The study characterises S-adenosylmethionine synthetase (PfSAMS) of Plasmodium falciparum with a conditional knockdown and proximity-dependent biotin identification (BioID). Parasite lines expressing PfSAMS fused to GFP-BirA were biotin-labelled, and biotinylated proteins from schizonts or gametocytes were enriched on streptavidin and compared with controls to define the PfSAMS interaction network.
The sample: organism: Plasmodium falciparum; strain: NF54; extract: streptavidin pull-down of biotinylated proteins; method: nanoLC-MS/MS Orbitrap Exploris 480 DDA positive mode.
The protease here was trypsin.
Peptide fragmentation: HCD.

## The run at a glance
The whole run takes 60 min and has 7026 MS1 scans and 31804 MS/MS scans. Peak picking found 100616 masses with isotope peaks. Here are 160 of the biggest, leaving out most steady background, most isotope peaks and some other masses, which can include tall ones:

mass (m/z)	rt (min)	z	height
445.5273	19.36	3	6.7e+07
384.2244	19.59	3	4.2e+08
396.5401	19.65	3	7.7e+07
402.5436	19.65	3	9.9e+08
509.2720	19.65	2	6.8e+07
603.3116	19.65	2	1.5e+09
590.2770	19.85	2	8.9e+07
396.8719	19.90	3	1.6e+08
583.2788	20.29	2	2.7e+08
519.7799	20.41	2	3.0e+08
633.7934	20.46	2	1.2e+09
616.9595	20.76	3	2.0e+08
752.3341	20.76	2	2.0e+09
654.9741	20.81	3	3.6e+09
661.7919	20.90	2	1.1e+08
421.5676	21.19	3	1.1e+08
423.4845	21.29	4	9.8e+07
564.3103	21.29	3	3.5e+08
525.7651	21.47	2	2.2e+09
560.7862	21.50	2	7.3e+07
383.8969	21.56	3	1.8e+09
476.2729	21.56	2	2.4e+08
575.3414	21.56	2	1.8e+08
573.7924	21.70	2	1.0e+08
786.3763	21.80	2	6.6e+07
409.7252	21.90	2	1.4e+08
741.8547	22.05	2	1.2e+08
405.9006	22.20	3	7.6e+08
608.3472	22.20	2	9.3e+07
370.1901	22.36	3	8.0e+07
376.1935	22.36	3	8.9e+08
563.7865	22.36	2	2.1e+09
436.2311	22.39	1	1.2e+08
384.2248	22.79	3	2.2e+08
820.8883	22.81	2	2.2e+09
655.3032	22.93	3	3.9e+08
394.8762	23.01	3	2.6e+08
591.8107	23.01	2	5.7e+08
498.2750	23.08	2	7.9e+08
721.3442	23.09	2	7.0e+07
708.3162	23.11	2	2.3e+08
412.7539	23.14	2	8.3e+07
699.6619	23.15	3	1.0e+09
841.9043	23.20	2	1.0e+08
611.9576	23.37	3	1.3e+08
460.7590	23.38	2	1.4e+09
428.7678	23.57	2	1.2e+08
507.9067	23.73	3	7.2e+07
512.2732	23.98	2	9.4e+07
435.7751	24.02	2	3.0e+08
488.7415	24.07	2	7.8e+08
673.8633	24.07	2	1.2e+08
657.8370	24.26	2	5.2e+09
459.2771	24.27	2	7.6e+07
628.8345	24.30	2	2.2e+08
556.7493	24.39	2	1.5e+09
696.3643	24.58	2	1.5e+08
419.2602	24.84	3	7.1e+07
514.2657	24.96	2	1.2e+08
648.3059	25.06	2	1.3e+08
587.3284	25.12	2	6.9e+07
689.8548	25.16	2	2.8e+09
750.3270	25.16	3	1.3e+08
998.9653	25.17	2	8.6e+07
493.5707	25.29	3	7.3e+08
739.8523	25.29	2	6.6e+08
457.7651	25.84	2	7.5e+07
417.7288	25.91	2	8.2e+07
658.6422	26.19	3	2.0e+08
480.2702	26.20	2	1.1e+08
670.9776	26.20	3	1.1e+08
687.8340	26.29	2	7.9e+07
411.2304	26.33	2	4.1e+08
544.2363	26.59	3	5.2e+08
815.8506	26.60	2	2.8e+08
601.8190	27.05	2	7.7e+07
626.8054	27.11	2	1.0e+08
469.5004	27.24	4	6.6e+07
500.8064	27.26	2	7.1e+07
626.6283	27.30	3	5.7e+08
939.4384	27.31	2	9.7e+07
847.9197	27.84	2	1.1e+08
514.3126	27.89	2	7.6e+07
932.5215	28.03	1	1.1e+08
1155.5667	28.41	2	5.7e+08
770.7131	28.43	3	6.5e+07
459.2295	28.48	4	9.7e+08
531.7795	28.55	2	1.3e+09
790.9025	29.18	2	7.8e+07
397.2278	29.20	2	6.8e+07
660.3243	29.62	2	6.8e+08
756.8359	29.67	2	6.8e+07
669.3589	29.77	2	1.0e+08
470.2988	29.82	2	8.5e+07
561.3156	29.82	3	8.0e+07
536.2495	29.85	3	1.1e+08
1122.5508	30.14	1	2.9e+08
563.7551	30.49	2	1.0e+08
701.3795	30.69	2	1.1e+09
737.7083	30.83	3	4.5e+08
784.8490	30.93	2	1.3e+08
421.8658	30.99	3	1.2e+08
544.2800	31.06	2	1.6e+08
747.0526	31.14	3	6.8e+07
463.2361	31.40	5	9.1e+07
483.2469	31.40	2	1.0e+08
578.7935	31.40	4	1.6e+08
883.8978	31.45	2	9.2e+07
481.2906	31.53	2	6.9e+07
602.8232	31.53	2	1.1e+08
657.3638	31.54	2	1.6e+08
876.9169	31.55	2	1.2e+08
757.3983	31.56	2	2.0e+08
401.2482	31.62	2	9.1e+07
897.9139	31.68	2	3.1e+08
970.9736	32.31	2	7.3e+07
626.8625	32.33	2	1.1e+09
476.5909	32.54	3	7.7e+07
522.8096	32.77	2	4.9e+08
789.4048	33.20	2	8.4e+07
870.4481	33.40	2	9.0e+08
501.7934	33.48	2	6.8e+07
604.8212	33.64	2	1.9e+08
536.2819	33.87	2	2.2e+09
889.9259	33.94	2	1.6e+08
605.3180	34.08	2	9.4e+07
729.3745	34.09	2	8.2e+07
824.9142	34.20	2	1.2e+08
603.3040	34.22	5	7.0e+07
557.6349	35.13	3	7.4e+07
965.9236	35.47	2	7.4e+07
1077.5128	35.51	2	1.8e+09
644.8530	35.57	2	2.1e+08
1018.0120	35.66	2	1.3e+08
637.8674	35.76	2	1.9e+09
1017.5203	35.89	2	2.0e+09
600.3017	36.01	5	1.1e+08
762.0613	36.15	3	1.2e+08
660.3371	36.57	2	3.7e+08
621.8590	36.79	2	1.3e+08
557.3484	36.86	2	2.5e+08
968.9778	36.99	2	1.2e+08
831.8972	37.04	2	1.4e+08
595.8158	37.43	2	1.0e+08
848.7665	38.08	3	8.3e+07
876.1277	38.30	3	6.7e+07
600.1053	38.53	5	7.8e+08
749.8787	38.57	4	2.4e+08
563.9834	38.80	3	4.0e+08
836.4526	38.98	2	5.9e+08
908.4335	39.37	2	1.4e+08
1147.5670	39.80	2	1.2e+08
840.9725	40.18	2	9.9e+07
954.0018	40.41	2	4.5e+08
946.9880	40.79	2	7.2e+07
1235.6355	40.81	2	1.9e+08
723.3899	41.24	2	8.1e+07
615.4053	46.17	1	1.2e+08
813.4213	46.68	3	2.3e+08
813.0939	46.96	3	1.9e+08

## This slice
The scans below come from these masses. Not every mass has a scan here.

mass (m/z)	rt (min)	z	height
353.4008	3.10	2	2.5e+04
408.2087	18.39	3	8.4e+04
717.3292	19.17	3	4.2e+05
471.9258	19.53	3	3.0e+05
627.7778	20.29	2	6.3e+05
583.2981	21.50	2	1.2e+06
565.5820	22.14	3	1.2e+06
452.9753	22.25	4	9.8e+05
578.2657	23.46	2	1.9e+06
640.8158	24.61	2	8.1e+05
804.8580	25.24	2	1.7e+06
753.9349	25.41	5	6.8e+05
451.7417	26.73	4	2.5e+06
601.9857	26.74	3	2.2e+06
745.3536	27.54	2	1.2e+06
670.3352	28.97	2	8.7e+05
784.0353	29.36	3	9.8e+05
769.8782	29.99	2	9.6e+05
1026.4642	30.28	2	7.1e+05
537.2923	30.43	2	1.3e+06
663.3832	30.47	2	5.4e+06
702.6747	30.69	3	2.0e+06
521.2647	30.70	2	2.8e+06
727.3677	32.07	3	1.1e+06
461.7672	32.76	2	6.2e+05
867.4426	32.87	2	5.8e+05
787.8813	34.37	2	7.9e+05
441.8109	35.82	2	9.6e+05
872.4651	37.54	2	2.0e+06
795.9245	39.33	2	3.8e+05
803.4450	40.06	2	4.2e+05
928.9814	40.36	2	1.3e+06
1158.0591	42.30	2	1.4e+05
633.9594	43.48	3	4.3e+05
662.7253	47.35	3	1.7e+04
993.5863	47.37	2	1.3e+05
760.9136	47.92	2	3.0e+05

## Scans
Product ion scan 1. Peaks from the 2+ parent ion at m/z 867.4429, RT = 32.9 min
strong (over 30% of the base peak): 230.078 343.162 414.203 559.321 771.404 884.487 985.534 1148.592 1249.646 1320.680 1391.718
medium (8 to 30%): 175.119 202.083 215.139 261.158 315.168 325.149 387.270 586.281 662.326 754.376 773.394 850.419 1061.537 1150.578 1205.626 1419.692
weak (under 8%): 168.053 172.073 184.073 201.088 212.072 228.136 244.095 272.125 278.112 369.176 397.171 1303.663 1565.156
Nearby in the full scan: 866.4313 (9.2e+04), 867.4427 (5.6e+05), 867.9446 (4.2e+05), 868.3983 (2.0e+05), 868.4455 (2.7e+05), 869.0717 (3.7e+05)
Labelled peaks:
- y1, 175.119
- a2, 202.083
- internal-TL, 215.139
- b2, 230.078
- internal-GDV, 272.125
- a3, 315.168
- b3-H2O, 325.149
- b3, 343.162
- y3, 387.270
- b4-NH3, 397.171
- b4, 414.203
- y5, 559.321
- b6, 586.281
- y7-NH3, 754.376
- y7, 771.404
- y8, 884.487
- y9, 985.534
- y10, 1148.592
- y11, 1249.646
- y12-NH3, 1303.663
- y12, 1320.680
- y13, 1391.718
Best hit: NDLAATYTLPDGDVLR (prob. 99%)

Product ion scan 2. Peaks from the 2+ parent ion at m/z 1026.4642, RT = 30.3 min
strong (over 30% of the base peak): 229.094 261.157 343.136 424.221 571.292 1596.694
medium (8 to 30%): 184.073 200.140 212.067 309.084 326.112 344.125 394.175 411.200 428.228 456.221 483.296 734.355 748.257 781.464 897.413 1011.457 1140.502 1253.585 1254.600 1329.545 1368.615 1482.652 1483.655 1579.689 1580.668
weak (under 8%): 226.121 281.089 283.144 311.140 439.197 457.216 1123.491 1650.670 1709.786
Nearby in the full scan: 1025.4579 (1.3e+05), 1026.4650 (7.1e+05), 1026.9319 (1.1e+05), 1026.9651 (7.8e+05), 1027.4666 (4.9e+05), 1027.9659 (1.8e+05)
Labelled peaks:
- b2-NH3, 212.067
- b2, 229.094
- y2, 261.157
- internal-YF-CO, 283.144
- internal-YF, 311.140
- b3-NH3, 326.112
- b3, 343.136
- y3, 424.221
- a4, 428.228
- b4-NH3, 439.197
- b4, 456.221
- y4, 571.292
- y5, 734.355
- y6, 897.413
- y7, 1011.457
- y8, 1140.502
- y9, 1253.585
- y10, 1368.615
- y11, 1482.652
- y11 M+1, 1483.655
- y12-NH3, 1579.689
- y12, 1596.694
- y13, 1709.786
Best hit: NNNINNDLENYYFYNK (prob. 99%)

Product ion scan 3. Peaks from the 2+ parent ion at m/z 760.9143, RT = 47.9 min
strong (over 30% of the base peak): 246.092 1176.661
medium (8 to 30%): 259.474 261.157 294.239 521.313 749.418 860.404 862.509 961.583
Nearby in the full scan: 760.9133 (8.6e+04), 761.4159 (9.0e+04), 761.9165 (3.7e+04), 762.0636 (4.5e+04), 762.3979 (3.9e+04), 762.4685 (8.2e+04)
Labelled peaks:
- b2, 246.092
- y2, 261.157
- y4, 521.313
- y6, 749.418
- y7, 862.509
- y8, 961.583
- y10, 1176.661
Best hit: MNVSQVILDLFNK (prob. 99%)

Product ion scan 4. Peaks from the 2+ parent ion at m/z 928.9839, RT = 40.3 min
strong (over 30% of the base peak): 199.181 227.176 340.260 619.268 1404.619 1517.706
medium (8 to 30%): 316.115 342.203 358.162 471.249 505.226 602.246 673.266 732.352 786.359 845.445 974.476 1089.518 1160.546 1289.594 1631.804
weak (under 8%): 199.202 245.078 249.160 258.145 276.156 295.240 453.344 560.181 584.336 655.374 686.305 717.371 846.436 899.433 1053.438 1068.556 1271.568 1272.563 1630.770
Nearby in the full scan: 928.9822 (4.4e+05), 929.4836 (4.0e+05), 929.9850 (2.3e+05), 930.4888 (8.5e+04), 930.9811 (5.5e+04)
Labelled peaks:
- a2, 199.181
- b2, 227.176
- internal-DE, 245.078
- y2-H2O, 258.145
- y2, 276.156
- internal-DEA, 316.115
- b3, 340.260
- internal-ILD, 342.203
- internal-LDE, 358.162
- b4, 453.344
- internal-ILDE, 471.249
- y4, 505.226
- y5-NH3, 602.246
- y5, 619.268
- y6, 732.352
- y7, 845.445
- y8, 974.476
- y9, 1089.518
- y10, 1160.546
- y11-H2O, 1271.568
- y11-NH3, 1272.563
- y11, 1289.594
- y12, 1404.619
- y13, 1517.706
- y14, 1630.770
Best hit: LLILDEADELINNDEK (prob. 99%)

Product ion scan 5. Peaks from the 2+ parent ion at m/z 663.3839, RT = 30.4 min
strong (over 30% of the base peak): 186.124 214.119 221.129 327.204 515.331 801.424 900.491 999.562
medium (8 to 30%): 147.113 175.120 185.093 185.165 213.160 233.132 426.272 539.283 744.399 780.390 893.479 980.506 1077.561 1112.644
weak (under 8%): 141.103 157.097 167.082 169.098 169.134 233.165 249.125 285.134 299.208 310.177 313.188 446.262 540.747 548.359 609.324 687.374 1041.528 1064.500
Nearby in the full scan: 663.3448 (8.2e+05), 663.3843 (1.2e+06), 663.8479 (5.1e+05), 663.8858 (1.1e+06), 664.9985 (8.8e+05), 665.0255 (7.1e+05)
Labelled peaks:
- internal-VG, 157.097
- y1, 175.120
- internal-VL-CO, 185.165
- a2, 186.124
- internal-VL, 213.160
- b2, 214.119
- a3, 299.208
- b3-NH3, 310.177
- internal-VVGG, 313.188
- b3, 327.204
- b4, 426.272
- y5, 515.331
- y7, 687.374
- y8, 744.399
- y9, 801.424
- y10, 900.491
- y11, 999.562
- y12, 1112.644
Best hit: NVLVVGGGDGGIIR (prob. 99%)

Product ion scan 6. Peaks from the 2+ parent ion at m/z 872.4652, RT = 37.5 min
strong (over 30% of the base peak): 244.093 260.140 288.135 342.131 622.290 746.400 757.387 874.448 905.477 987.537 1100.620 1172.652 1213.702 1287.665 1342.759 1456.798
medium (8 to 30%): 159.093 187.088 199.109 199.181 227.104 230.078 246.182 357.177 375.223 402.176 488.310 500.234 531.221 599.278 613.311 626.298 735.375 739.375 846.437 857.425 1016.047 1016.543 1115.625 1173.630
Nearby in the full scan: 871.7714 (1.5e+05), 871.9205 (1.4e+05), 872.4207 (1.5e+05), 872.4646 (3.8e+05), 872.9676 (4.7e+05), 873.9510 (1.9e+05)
Labelled peaks:
- W immonium, 159.093
- internal-NE, 244.093
- y2, 246.182
- a2, 260.140
- b2, 288.135
- internal-NEL, 357.177
- y3, 375.223
- b3, 402.176
- y4, 488.310
- internal-LQEE, 500.234
- b4, 531.221
- b5-H2O, 626.298
- b6-H2O, 739.375
- y6, 746.400
- b6, 757.387
- y7-NH3, 857.425
- y7, 874.448
- y8, 987.537
- y9, 1100.620
- y10, 1213.702
- y11, 1342.759
- y12, 1456.798
Best hit: TWNELLLQEEIEVK (prob. 99%)
Further peaks fit a co-eluting peptide: DNPEDGPLGLLSEC[Carbamidomethyl]VK, 2+, precursor 871.92. Ions: b2 230.078, y5 622.290, y6 735.375, y8 905.477, y12 1287.665

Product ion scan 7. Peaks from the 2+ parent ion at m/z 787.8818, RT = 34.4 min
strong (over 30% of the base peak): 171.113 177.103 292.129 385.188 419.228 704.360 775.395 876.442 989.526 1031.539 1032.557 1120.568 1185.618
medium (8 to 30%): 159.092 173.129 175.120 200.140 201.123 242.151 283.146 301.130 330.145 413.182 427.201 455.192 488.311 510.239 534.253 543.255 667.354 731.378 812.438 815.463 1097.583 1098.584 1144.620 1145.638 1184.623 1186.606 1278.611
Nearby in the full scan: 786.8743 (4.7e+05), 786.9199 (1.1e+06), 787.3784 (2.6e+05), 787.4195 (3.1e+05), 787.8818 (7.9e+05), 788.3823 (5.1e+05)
Labelled peaks:
- internal-GL, 171.113
- internal-AGL, 242.151
- b3, 292.129
- y4, 419.228
- a4, 427.201
- b4, 455.192
- y5, 534.253
- y7, 704.360
- y8, 775.395
- y9, 876.442
- y10, 989.526
- y11, 1120.568
Best hit: SGFYMLTAGLDGQSK (prob. 99%)

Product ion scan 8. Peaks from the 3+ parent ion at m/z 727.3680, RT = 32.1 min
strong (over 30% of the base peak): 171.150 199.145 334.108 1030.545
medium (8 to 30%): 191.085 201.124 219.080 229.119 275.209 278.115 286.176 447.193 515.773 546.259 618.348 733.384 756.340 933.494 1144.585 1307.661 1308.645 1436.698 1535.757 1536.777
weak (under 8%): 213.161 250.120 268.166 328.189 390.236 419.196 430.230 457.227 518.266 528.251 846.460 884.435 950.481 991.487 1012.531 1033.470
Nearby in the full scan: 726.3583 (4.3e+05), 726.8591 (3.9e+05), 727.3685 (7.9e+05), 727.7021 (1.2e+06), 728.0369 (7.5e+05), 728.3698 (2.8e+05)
Labelled peaks:
- a2, 171.150
- internal-SM-CO, 191.085
- b2, 199.145
- internal-SL, 201.124
- internal-LV, 213.161
- internal-SM, 219.080
- internal-DL, 229.119
- internal-YN-CO, 250.120
- b3-H2O, 268.166
- y2, 275.209
- internal-YN, 278.115
- b3, 286.176
- internal-DLV, 328.189
- internal-SMD, 334.108
- y3, 390.236
- internal-SMDL, 447.193
- y9++, 515.773
- y5, 618.348
- y6, 733.384
- y7, 846.460
- y8, 933.494
- y17++, 991.487
- y9-H2O, 1012.531
- y9, 1030.545
- y10, 1144.585
- y11, 1307.661
- y12, 1436.698
- y13, 1535.757
Best hit: VVSMDLVEYNPSLDEVDKK (prob. 99%)

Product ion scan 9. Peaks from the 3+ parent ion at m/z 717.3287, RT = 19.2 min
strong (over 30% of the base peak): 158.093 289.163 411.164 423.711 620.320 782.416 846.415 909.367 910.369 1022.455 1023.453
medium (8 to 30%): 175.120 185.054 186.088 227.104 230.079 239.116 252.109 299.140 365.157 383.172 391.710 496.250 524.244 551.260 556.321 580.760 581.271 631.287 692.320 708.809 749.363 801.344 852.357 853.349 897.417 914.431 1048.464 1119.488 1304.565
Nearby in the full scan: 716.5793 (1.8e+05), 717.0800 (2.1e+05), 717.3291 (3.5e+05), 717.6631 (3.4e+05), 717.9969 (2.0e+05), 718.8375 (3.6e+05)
Labelled peaks:
- a2, 158.093
- y1, 175.120
- b2, 186.088
- y7-CH4SO++, 391.710
- y7++, 423.711
- y5-CH4SO, 556.321
- y5, 620.320
- y6, 749.363
- y7-CH4SO, 782.416
- b7, 801.344
- y7, 846.415
- b8, 914.431
- y9, 1048.464
- b12, 1304.565
Best hit: NADNKEELTSSDPEGQIM[Oxidation]R (prob. 90%)

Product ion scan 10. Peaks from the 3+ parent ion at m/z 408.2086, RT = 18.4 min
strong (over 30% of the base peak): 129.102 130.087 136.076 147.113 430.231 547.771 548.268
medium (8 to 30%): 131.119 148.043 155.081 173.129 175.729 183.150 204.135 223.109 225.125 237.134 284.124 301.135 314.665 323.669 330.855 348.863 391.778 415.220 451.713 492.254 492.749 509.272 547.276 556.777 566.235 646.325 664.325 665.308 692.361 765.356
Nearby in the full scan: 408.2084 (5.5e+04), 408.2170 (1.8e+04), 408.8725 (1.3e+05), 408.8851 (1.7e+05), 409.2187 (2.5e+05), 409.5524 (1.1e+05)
Labelled peaks: nothing assigned
Best hit: not identified

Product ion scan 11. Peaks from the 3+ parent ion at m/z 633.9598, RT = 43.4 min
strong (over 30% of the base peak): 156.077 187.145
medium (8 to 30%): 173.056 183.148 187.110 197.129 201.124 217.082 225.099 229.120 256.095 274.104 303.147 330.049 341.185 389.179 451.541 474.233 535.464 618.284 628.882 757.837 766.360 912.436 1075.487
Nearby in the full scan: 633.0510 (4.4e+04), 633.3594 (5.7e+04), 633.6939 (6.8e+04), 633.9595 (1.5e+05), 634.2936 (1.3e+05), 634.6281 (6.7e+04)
Labelled peaks:
- y1, 156.077
- b2, 173.056
- internal-VS, 187.110
- internal-LD-CO, 201.124
- internal-DT, 217.082
- internal-SH, 225.099
- internal-LD, 229.120
- b3-H2O, 256.095
- b3, 274.104
- y2, 303.147
- y5, 618.284
- y7, 912.436
- y8, 1075.487
Best hit: GDTLDVSHYFFSDLFH (prob. 90%)

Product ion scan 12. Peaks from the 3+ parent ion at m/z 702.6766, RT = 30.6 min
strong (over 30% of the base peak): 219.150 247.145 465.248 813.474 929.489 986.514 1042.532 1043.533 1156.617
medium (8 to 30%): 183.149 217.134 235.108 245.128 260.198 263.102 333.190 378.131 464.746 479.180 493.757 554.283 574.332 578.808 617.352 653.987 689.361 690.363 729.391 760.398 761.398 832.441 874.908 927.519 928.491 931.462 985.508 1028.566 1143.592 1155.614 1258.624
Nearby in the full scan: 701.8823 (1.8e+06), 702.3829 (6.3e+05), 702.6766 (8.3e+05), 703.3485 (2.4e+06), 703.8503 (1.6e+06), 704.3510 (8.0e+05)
Labelled peaks:
- a2, 217.134
- b2, 245.128
- y2, 260.198
- y16++, 874.908
- y17++, 931.462
Best hit: FPLGMNDEDEEGKEALAIK (prob. 60%)
Further peaks fit a co-eluting peptide: FVLGGPAADAGLTGR, 2+, precursor 701.38. Ions: b2 247.145, y3 333.190, y6 574.332, y7 689.361, y8 760.398, y11 985.508, y12 1042.532, y13 1155.614

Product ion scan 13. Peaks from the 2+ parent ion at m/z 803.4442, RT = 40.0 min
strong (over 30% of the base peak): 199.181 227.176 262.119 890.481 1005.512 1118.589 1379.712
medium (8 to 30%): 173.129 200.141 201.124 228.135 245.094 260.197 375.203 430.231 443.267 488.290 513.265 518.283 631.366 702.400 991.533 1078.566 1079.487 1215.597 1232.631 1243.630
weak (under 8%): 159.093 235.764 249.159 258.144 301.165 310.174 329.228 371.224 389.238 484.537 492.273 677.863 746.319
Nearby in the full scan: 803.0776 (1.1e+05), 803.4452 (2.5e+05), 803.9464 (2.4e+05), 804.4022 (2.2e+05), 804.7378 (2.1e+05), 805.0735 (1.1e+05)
Labelled peaks:
- a2, 199.181
- internal-NL-CO, 200.141
- b2, 227.176
- internal-NL, 228.135
- y2, 260.197
- internal-FN, 262.119
- y3-H2O, 371.224
- internal-IFN, 375.203
- y3, 389.238
- b4, 488.290
- y4, 518.283
- y5, 631.366
- y6, 702.400
- y8, 890.481
- y9, 1005.512
- y10, 1118.589
- y11-NH3, 1215.597
- y11, 1232.631
- y12, 1379.712
Best hit: IIFNLDSTALEELK (prob. 99%)

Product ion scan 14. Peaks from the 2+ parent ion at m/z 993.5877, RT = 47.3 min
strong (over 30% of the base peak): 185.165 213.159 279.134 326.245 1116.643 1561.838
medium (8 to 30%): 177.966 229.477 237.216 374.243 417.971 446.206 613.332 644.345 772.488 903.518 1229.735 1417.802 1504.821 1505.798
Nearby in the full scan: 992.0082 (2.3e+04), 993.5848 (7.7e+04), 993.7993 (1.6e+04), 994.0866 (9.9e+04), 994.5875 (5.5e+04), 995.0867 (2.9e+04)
Labelled peaks:
- a2, 185.165
- b2, 213.159
- b3, 326.245
- y3, 374.243
- y7, 772.488
- y8, 903.518
- y11, 1116.643
- y12, 1229.735
- y14, 1417.802
- y15, 1504.821
- y16, 1561.838
Best hit: IVLVGSGMIGGVMATLIVQK (prob. 90%)

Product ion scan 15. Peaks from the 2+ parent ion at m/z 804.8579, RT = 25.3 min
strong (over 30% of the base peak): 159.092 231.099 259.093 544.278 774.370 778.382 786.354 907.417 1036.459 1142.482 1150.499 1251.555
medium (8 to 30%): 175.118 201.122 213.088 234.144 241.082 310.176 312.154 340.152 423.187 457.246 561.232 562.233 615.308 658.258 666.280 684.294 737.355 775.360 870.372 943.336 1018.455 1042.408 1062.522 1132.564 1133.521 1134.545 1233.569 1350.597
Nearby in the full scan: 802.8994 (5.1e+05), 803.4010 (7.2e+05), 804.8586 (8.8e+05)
Labelled peaks:
- internal-VT, 201.122
- a2, 231.099
- b2-H2O, 241.082
- b2, 259.093
- y2, 310.176
- b3-H2O, 340.152
- y3, 457.246
- y4, 544.278
- y5, 615.308
- b6-H2O, 684.294
- y6, 778.382
- y7, 907.417
- y8-H2O, 1018.455
- y8, 1036.459
- y9, 1150.499
- y10, 1251.555
- y11, 1350.597
Best hit: EEVTNEEYASFYK (prob. 99%)

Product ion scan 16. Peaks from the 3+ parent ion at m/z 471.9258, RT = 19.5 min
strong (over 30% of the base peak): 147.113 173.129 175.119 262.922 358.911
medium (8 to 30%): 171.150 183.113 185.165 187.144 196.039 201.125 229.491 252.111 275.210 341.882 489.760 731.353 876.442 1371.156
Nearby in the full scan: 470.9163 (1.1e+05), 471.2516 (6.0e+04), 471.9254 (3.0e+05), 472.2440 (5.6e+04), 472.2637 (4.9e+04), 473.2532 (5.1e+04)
Labelled peaks: nothing assigned
Best hit: no reliable match

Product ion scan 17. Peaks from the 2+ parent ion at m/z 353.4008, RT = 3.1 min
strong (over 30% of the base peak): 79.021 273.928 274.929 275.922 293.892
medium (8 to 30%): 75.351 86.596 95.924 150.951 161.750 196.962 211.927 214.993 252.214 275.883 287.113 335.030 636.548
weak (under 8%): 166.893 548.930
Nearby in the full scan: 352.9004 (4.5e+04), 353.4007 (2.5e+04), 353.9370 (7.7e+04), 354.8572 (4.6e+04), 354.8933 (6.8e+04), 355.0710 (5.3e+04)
Labelled peaks: nothing assigned
Best hit: no reliable match

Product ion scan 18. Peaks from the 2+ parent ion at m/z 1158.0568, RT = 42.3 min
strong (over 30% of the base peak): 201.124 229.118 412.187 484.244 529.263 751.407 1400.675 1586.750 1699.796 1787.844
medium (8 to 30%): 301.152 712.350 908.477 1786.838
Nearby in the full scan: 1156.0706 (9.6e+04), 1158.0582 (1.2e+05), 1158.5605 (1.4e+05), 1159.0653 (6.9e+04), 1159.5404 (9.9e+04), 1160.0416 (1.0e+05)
Labelled peaks:
- a2, 201.124
- b2, 229.118
- internal-SNV, 301.152
- b4-H2O, 412.187
- b5, 529.263
- b7-NH3, 712.350
- y6, 751.407
- y11, 1400.675
- y12, 1586.750
- y13, 1699.796
- y14, 1786.838
- y14 M+1, 1787.844
Best hit: DLSNVSIWDEYELDLYNVK (prob. 90%)

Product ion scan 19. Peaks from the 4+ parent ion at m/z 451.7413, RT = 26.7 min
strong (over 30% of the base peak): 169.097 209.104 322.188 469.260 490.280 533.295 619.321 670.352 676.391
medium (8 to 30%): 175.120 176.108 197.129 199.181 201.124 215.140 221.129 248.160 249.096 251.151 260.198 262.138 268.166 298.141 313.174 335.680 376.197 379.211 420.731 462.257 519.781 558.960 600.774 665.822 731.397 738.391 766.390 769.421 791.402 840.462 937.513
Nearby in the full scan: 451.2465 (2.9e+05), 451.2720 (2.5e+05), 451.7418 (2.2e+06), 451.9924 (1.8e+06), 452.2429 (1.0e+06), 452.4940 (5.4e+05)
Labelled peaks:
- internal-PA, 169.097
- internal-SL, 201.124
- b2, 209.104
- internal-HL, 251.151
- y2, 262.138
- internal-PAV, 268.166
- internal-PAE, 298.141
- y9+++, 313.174
- b3, 322.188
- y6++, 335.680
- internal-AVHA, 379.211
- y8++, 420.731
- y4, 462.257
- y9++, 469.260
- b5, 490.280
- y10++, 519.781
- y5, 533.295
- b6, 619.321
- y6, 670.352
- a7, 738.391
- b7, 766.390
- y7, 769.421
- y8, 840.462
- y9, 937.513
Best hit: AHLPAEFTPAVHASLDK (prob. 99%)

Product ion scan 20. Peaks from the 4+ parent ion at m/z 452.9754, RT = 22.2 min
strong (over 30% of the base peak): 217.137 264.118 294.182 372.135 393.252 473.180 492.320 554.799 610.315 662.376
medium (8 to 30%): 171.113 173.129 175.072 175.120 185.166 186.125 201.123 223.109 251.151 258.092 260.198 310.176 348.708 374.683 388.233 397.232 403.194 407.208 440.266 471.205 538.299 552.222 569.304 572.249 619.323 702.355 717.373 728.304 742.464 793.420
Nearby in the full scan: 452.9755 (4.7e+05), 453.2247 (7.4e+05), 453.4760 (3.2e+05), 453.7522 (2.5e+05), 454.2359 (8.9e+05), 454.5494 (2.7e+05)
Labelled peaks:
- a2, 171.113
- internal-HI, 251.151
- internal-PC[Carbamidomethyl], 258.092
- y2, 294.182
- internal-PC[Carbamidomethyl]N, 372.135
- y3, 393.252
- y7++, 440.266
- internal-PC[Carbamidomethyl]NV, 471.205
- b4, 473.180
- y4, 492.320
- y9++, 554.799
- b5, 572.249
- y10-H2O++, 610.315
- y10++, 619.323
- y6, 742.464
Best hit: TPC[Carbamidomethyl]NVEDNHHIVVFK (prob. 99%)

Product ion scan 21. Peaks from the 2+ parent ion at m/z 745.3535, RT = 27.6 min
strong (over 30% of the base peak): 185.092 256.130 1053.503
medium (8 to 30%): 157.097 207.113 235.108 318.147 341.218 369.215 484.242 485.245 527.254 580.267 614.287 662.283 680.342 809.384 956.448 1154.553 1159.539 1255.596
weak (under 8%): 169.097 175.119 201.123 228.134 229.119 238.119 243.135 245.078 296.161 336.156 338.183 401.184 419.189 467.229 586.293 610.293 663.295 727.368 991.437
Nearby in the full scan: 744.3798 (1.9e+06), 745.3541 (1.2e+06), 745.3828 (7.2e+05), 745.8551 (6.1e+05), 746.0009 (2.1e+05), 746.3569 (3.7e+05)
Labelled peaks:
- y1, 175.119
- internal-VE-CO, 201.123
- a2, 207.113
- internal-VE, 229.119
- b2, 235.108
- b3-H2O, 318.147
- b3, 336.156
- y2, 338.183
- b4-H2O, 419.189
- y3, 467.229
- y8++, 527.254
- y5, 680.342
- y6, 809.384
- y7, 956.448
- y8, 1053.503
- y9, 1154.553
- y10, 1255.596
Best hit: YATTPFENVEYR (prob. 99%)

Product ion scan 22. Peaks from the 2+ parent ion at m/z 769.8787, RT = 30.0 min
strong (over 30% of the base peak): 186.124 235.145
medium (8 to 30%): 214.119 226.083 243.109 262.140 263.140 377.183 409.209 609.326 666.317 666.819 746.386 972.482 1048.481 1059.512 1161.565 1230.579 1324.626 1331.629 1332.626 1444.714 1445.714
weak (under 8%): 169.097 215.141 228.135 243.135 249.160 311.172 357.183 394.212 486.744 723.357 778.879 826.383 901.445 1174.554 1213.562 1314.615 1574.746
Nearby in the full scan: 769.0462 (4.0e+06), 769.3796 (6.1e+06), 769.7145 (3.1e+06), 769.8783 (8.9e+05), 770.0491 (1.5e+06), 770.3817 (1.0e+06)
Labelled peaks:
- a2, 186.124
- b2, 214.119
- b3, 377.183
- y9, 1048.481
- y10, 1161.565
- y11, 1324.626
Best hit: NVYLDDDTLDNLK via the M+1 peak (prob. 70%)

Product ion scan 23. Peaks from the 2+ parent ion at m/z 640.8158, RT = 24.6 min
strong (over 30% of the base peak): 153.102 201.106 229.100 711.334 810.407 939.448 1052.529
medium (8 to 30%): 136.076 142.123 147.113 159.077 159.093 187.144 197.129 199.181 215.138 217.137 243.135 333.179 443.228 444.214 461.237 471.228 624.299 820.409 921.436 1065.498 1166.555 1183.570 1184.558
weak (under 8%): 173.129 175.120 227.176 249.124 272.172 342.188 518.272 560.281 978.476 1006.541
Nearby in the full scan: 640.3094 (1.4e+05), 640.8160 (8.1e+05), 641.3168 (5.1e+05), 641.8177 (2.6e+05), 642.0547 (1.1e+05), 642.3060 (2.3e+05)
Labelled peaks:
- Y immonium, 136.076
- y1, 147.113
- a2, 201.106
- internal-IE-CO, 215.138
- b2, 229.100
- internal-IE, 243.135
- y3, 333.179
- b3, 342.188
- y4-H2O, 443.228
- y4-NH3, 444.214
- y4, 461.237
- b4, 471.228
- y5, 624.299
- y6, 711.334
- y7, 810.407
- y8-H2O, 921.436
- y8, 939.448
- y9, 1052.529
- y10-NH3, 1166.555
- y10, 1183.570
Best hit: PMIEVSYQGEK (prob. 99%)

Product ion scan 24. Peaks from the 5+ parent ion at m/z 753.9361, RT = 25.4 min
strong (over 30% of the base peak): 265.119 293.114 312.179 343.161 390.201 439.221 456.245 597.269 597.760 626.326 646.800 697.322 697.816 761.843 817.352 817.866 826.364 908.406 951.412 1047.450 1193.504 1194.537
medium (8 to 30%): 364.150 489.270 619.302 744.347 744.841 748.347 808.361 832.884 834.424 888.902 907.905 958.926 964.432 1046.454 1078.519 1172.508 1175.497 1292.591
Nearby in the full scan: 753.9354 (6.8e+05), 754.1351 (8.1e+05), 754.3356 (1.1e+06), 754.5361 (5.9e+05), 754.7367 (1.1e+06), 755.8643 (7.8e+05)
Labelled peaks:
- internal-YE-CO, 265.119
- internal-YE, 293.114
- b3, 343.161
- y3, 390.201
- b4-NH3, 439.221
- b4, 456.245
- y4, 489.270
- y10++, 597.269
- b5, 619.302
- y5, 626.326
- y11++, 646.800
- y12++, 697.322
- b6, 748.347
- y13++, 761.843
- y14-H2O++, 817.352
- y14-NH3++, 817.866
- y14++, 826.364
- b14++, 832.884
- y7, 834.424
- b15-NH3++, 888.902
- y15++, 907.905
- y15++ M+1, 908.406
- y16++, 951.412
- b8, 964.432
- b27+++, 1047.450
- y10-H2O, 1175.497
- y10, 1193.504
- y11, 1292.591
Best hit: QDVLYETDKPQTMDEASYEETVDEDAHHVNEK (prob. 99%)

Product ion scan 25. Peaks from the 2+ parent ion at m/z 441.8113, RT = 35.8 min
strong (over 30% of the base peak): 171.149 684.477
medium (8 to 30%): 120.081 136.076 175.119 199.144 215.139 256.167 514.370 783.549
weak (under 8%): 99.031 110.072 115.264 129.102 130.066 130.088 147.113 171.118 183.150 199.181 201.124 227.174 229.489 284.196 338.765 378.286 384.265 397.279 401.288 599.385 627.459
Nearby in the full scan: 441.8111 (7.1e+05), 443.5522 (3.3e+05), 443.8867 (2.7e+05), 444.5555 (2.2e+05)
Labelled peaks:
- a2, 171.149
- y1, 175.119
- b2, 199.144
- internal-LI-CO, 199.181
- internal-LI, 227.174
- b3, 256.167
- internal-GLI, 284.196
- y3-NH3, 384.265
- y3, 401.288
- y4, 514.370
- y5, 627.459
- y6, 684.477
- y7, 783.549
Best hit: VVGLILIR (prob. 99%)

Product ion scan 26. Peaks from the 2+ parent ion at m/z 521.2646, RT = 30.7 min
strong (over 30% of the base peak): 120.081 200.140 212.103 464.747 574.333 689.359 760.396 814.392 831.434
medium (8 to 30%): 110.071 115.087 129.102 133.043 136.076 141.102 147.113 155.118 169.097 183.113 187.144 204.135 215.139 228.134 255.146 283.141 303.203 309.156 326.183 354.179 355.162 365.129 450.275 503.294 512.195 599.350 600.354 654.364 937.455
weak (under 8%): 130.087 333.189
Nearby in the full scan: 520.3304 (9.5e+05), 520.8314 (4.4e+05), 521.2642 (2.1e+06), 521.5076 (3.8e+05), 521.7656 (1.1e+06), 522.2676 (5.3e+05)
Labelled peaks:
- F immonium, 120.081
- y1-H2O, 129.102
- y1-NH3, 130.087
- C(cam) immonium, 133.043
- y1, 147.113
- a2, 200.140
- y2, 204.135
- b2, 228.134
- y3, 303.203
- internal-C[Carbamidomethyl]GF, 365.129
- y4, 450.275
- internal-C[Carbamidomethyl]GFF, 512.195
- y6, 654.364
- y7, 814.392
Best hit: NIC[Carbamidomethyl]GFFVGK (prob. 99%)

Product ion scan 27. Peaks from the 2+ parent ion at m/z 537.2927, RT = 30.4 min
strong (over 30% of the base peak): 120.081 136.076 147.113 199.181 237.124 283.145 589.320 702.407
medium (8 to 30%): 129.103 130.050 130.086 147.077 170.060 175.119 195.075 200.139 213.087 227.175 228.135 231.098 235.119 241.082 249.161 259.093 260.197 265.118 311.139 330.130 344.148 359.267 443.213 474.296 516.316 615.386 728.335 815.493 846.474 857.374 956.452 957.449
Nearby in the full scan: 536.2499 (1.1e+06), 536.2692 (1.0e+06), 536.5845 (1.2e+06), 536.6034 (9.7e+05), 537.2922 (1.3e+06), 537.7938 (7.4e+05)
Labelled peaks:
- y1-H2O, 129.103
- y1-NH3, 130.086
- y1, 147.113
- a2, 231.098
- b2-H2O, 241.082
- b2, 259.093
- y2, 260.197
- internal-DDV, 330.130
- internal-IDD, 344.148
- y3, 359.267
- internal-IDDV, 443.213
- y4, 474.296
- y5, 589.320
- y6, 702.407
- y7, 815.493
Best hit: EELIDDVIK (prob. 99%)

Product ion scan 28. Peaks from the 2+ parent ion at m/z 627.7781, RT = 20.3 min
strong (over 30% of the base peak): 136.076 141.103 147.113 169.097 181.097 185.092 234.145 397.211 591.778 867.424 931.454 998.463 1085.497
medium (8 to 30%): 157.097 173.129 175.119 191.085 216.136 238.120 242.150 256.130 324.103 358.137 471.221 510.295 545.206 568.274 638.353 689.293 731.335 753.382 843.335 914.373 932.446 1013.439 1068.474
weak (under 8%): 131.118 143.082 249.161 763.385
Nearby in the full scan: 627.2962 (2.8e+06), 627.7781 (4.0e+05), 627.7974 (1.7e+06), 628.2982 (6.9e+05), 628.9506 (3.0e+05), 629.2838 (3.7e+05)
Labelled peaks:
- Y immonium, 136.076
- y1, 147.113
- b2, 324.103
- y5, 568.274
- y6, 731.335
- y8, 931.454
Best hit: YC[Carbamidomethyl]SIYGSNYK (prob. 90%)
Further peaks fit a co-eluting peptide: APSMNDQLYSK, 2+, precursor 627.30. Ions: b2 169.097, y2 234.145, b3 256.130, y3 397.211, y4 510.295, y5 638.353, y6 753.382, y7 867.424, y8 998.463, y9 1085.497

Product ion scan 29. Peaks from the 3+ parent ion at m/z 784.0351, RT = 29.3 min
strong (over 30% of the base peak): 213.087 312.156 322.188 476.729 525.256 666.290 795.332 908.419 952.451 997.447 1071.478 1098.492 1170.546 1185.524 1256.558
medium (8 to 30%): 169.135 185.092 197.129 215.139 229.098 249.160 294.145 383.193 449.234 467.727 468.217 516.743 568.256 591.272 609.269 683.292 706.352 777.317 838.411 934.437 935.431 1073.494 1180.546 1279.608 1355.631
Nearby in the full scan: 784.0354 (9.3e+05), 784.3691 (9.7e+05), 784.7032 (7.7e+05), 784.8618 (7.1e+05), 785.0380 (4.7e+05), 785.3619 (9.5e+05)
Labelled peaks:
- a2, 215.139
- b3-H2O, 312.156
- y4, 449.234
- b9-H2O++, 467.727
- b9-NH3++, 468.217
- b9++, 476.729
- b10-NH3++, 516.743
- b10++, 525.256
- y5, 609.269
- y6, 666.290
- b7-H2O, 706.352
- y7-H2O, 777.317
- y7, 795.332
- b8, 838.411
- y8, 908.419
- b9-H2O, 934.437
- b9-NH3, 935.431
- b9, 952.451
- y9, 1071.478
- y10, 1170.546
- b11, 1180.546
- b12, 1279.608
Best hit: EISHGTVNNPMVYIEGC[Carbamidomethyl]SNTK (prob. 99%)

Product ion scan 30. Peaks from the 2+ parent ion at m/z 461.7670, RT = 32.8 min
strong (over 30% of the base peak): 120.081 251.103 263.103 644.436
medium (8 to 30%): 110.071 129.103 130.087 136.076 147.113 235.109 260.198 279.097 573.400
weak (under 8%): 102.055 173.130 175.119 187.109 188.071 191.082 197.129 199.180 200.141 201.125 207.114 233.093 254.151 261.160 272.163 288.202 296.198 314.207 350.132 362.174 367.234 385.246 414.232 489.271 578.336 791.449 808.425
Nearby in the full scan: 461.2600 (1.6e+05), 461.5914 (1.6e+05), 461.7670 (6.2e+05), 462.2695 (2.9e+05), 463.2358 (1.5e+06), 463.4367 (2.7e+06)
Labelled peaks:
- y1-H2O, 129.103
- y1-NH3, 130.087
- Y immonium, 136.076
- y1, 147.113
- internal-LS-CO, 173.130
- internal-LS, 201.125
- internal-YA-CO, 207.114
- internal-YA, 235.109
- a2, 251.103
- internal-ALS-H2O, 254.151
- y2, 260.198
- internal-ALS, 272.163
- b2, 279.097
- y6-NH3++, 314.207
- b3, 350.132
- internal-ALSL, 385.246
- y5, 573.400
- y6, 644.436
Best hit: DYALSLLK (prob. 90%)

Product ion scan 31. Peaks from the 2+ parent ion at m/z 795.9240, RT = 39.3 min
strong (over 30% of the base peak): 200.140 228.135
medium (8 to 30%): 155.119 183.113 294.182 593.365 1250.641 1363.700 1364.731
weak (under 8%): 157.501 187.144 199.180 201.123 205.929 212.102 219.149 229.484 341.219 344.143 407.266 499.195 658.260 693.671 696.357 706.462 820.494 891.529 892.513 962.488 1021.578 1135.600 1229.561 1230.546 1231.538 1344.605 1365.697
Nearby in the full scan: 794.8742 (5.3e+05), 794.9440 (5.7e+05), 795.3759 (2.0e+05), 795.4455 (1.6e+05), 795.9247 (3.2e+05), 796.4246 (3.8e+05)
Labelled peaks:
- internal-IS-H2O, 183.113
- a2, 200.140
- internal-IS, 201.123
- b2, 228.135
- y2, 294.182
- b3, 341.219
- internal-IDD, 344.143
- y3, 407.266
- y5, 593.365
- y7, 820.494
- y8, 891.529
- y10, 1135.600
Best hit: NIIDDEANISVLFK (prob. 99%)

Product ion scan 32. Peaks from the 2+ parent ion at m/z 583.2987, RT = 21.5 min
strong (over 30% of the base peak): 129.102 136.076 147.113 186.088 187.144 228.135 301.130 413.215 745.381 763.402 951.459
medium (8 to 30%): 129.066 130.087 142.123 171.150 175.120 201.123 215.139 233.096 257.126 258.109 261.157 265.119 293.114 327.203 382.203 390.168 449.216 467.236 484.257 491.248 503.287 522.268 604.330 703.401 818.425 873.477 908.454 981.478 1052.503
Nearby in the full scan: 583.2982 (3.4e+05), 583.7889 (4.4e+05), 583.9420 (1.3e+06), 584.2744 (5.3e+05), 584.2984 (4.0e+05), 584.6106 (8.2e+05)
Labelled peaks:
- y1-H2O, 129.102
- y1-NH3, 130.087
- y1, 147.113
- a2, 187.144
- b2, 215.139
- y2, 261.157
- y4, 522.268
- y8, 951.459
- y9, 1052.503
Best hit: LTSDNINFNK (prob. 99%)

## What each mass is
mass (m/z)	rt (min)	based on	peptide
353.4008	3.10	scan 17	unknown
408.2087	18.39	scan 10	unknown
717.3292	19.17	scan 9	NADNKEELTSSDPEGQIM[Oxidation]R
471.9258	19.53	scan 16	unknown
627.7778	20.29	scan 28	YC[Carbamidomethyl]SIYGSNYK
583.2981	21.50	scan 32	LTSDNINFNK
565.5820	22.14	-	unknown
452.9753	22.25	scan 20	TPC[Carbamidomethyl]NVEDNHHIVVFK
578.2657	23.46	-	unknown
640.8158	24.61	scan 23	PMIEVSYQGEK
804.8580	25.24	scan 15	EEVTNEEYASFYK
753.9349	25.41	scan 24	QDVLYETDKPQTMDEASYEETVDEDAHHVNEK
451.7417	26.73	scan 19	AHLPAEFTPAVHASLDK
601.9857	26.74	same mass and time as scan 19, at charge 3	AHLPAEFTPAVHASLDK
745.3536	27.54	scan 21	YATTPFENVEYR
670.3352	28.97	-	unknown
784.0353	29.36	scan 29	EISHGTVNNPMVYIEGC[Carbamidomethyl]SNTK
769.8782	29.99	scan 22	NVYLDDDTLDNLK via the M+1 peak (uncertain)
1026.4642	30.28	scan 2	NNNINNDLENYYFYNK
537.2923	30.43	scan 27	EELIDDVIK
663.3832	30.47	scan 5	NVLVVGGGDGGIIR
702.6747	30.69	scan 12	FPLGMNDEDEEGKEALAIK (uncertain)
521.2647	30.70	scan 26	NIC[Carbamidomethyl]GFFVGK
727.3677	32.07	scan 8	VVSMDLVEYNPSLDEVDKK
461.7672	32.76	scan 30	DYALSLLK
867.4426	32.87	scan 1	NDLAATYTLPDGDVLR
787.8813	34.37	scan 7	SGFYMLTAGLDGQSK
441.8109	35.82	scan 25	VVGLILIR
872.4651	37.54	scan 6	TWNELLLQEEIEVK
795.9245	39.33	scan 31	NIIDDEANISVLFK
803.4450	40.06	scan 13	IIFNLDSTALEELK
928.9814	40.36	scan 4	LLILDEADELINNDEK
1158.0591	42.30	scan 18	DLSNVSIWDEYELDLYNVK
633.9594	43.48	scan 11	GDTLDVSHYFFSDLFH
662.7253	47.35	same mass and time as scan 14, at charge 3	IVLVGSGMIGGVMATLIVQK
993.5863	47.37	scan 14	IVLVGSGMIGGVMATLIVQK
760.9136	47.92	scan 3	MNVSQVILDLFNK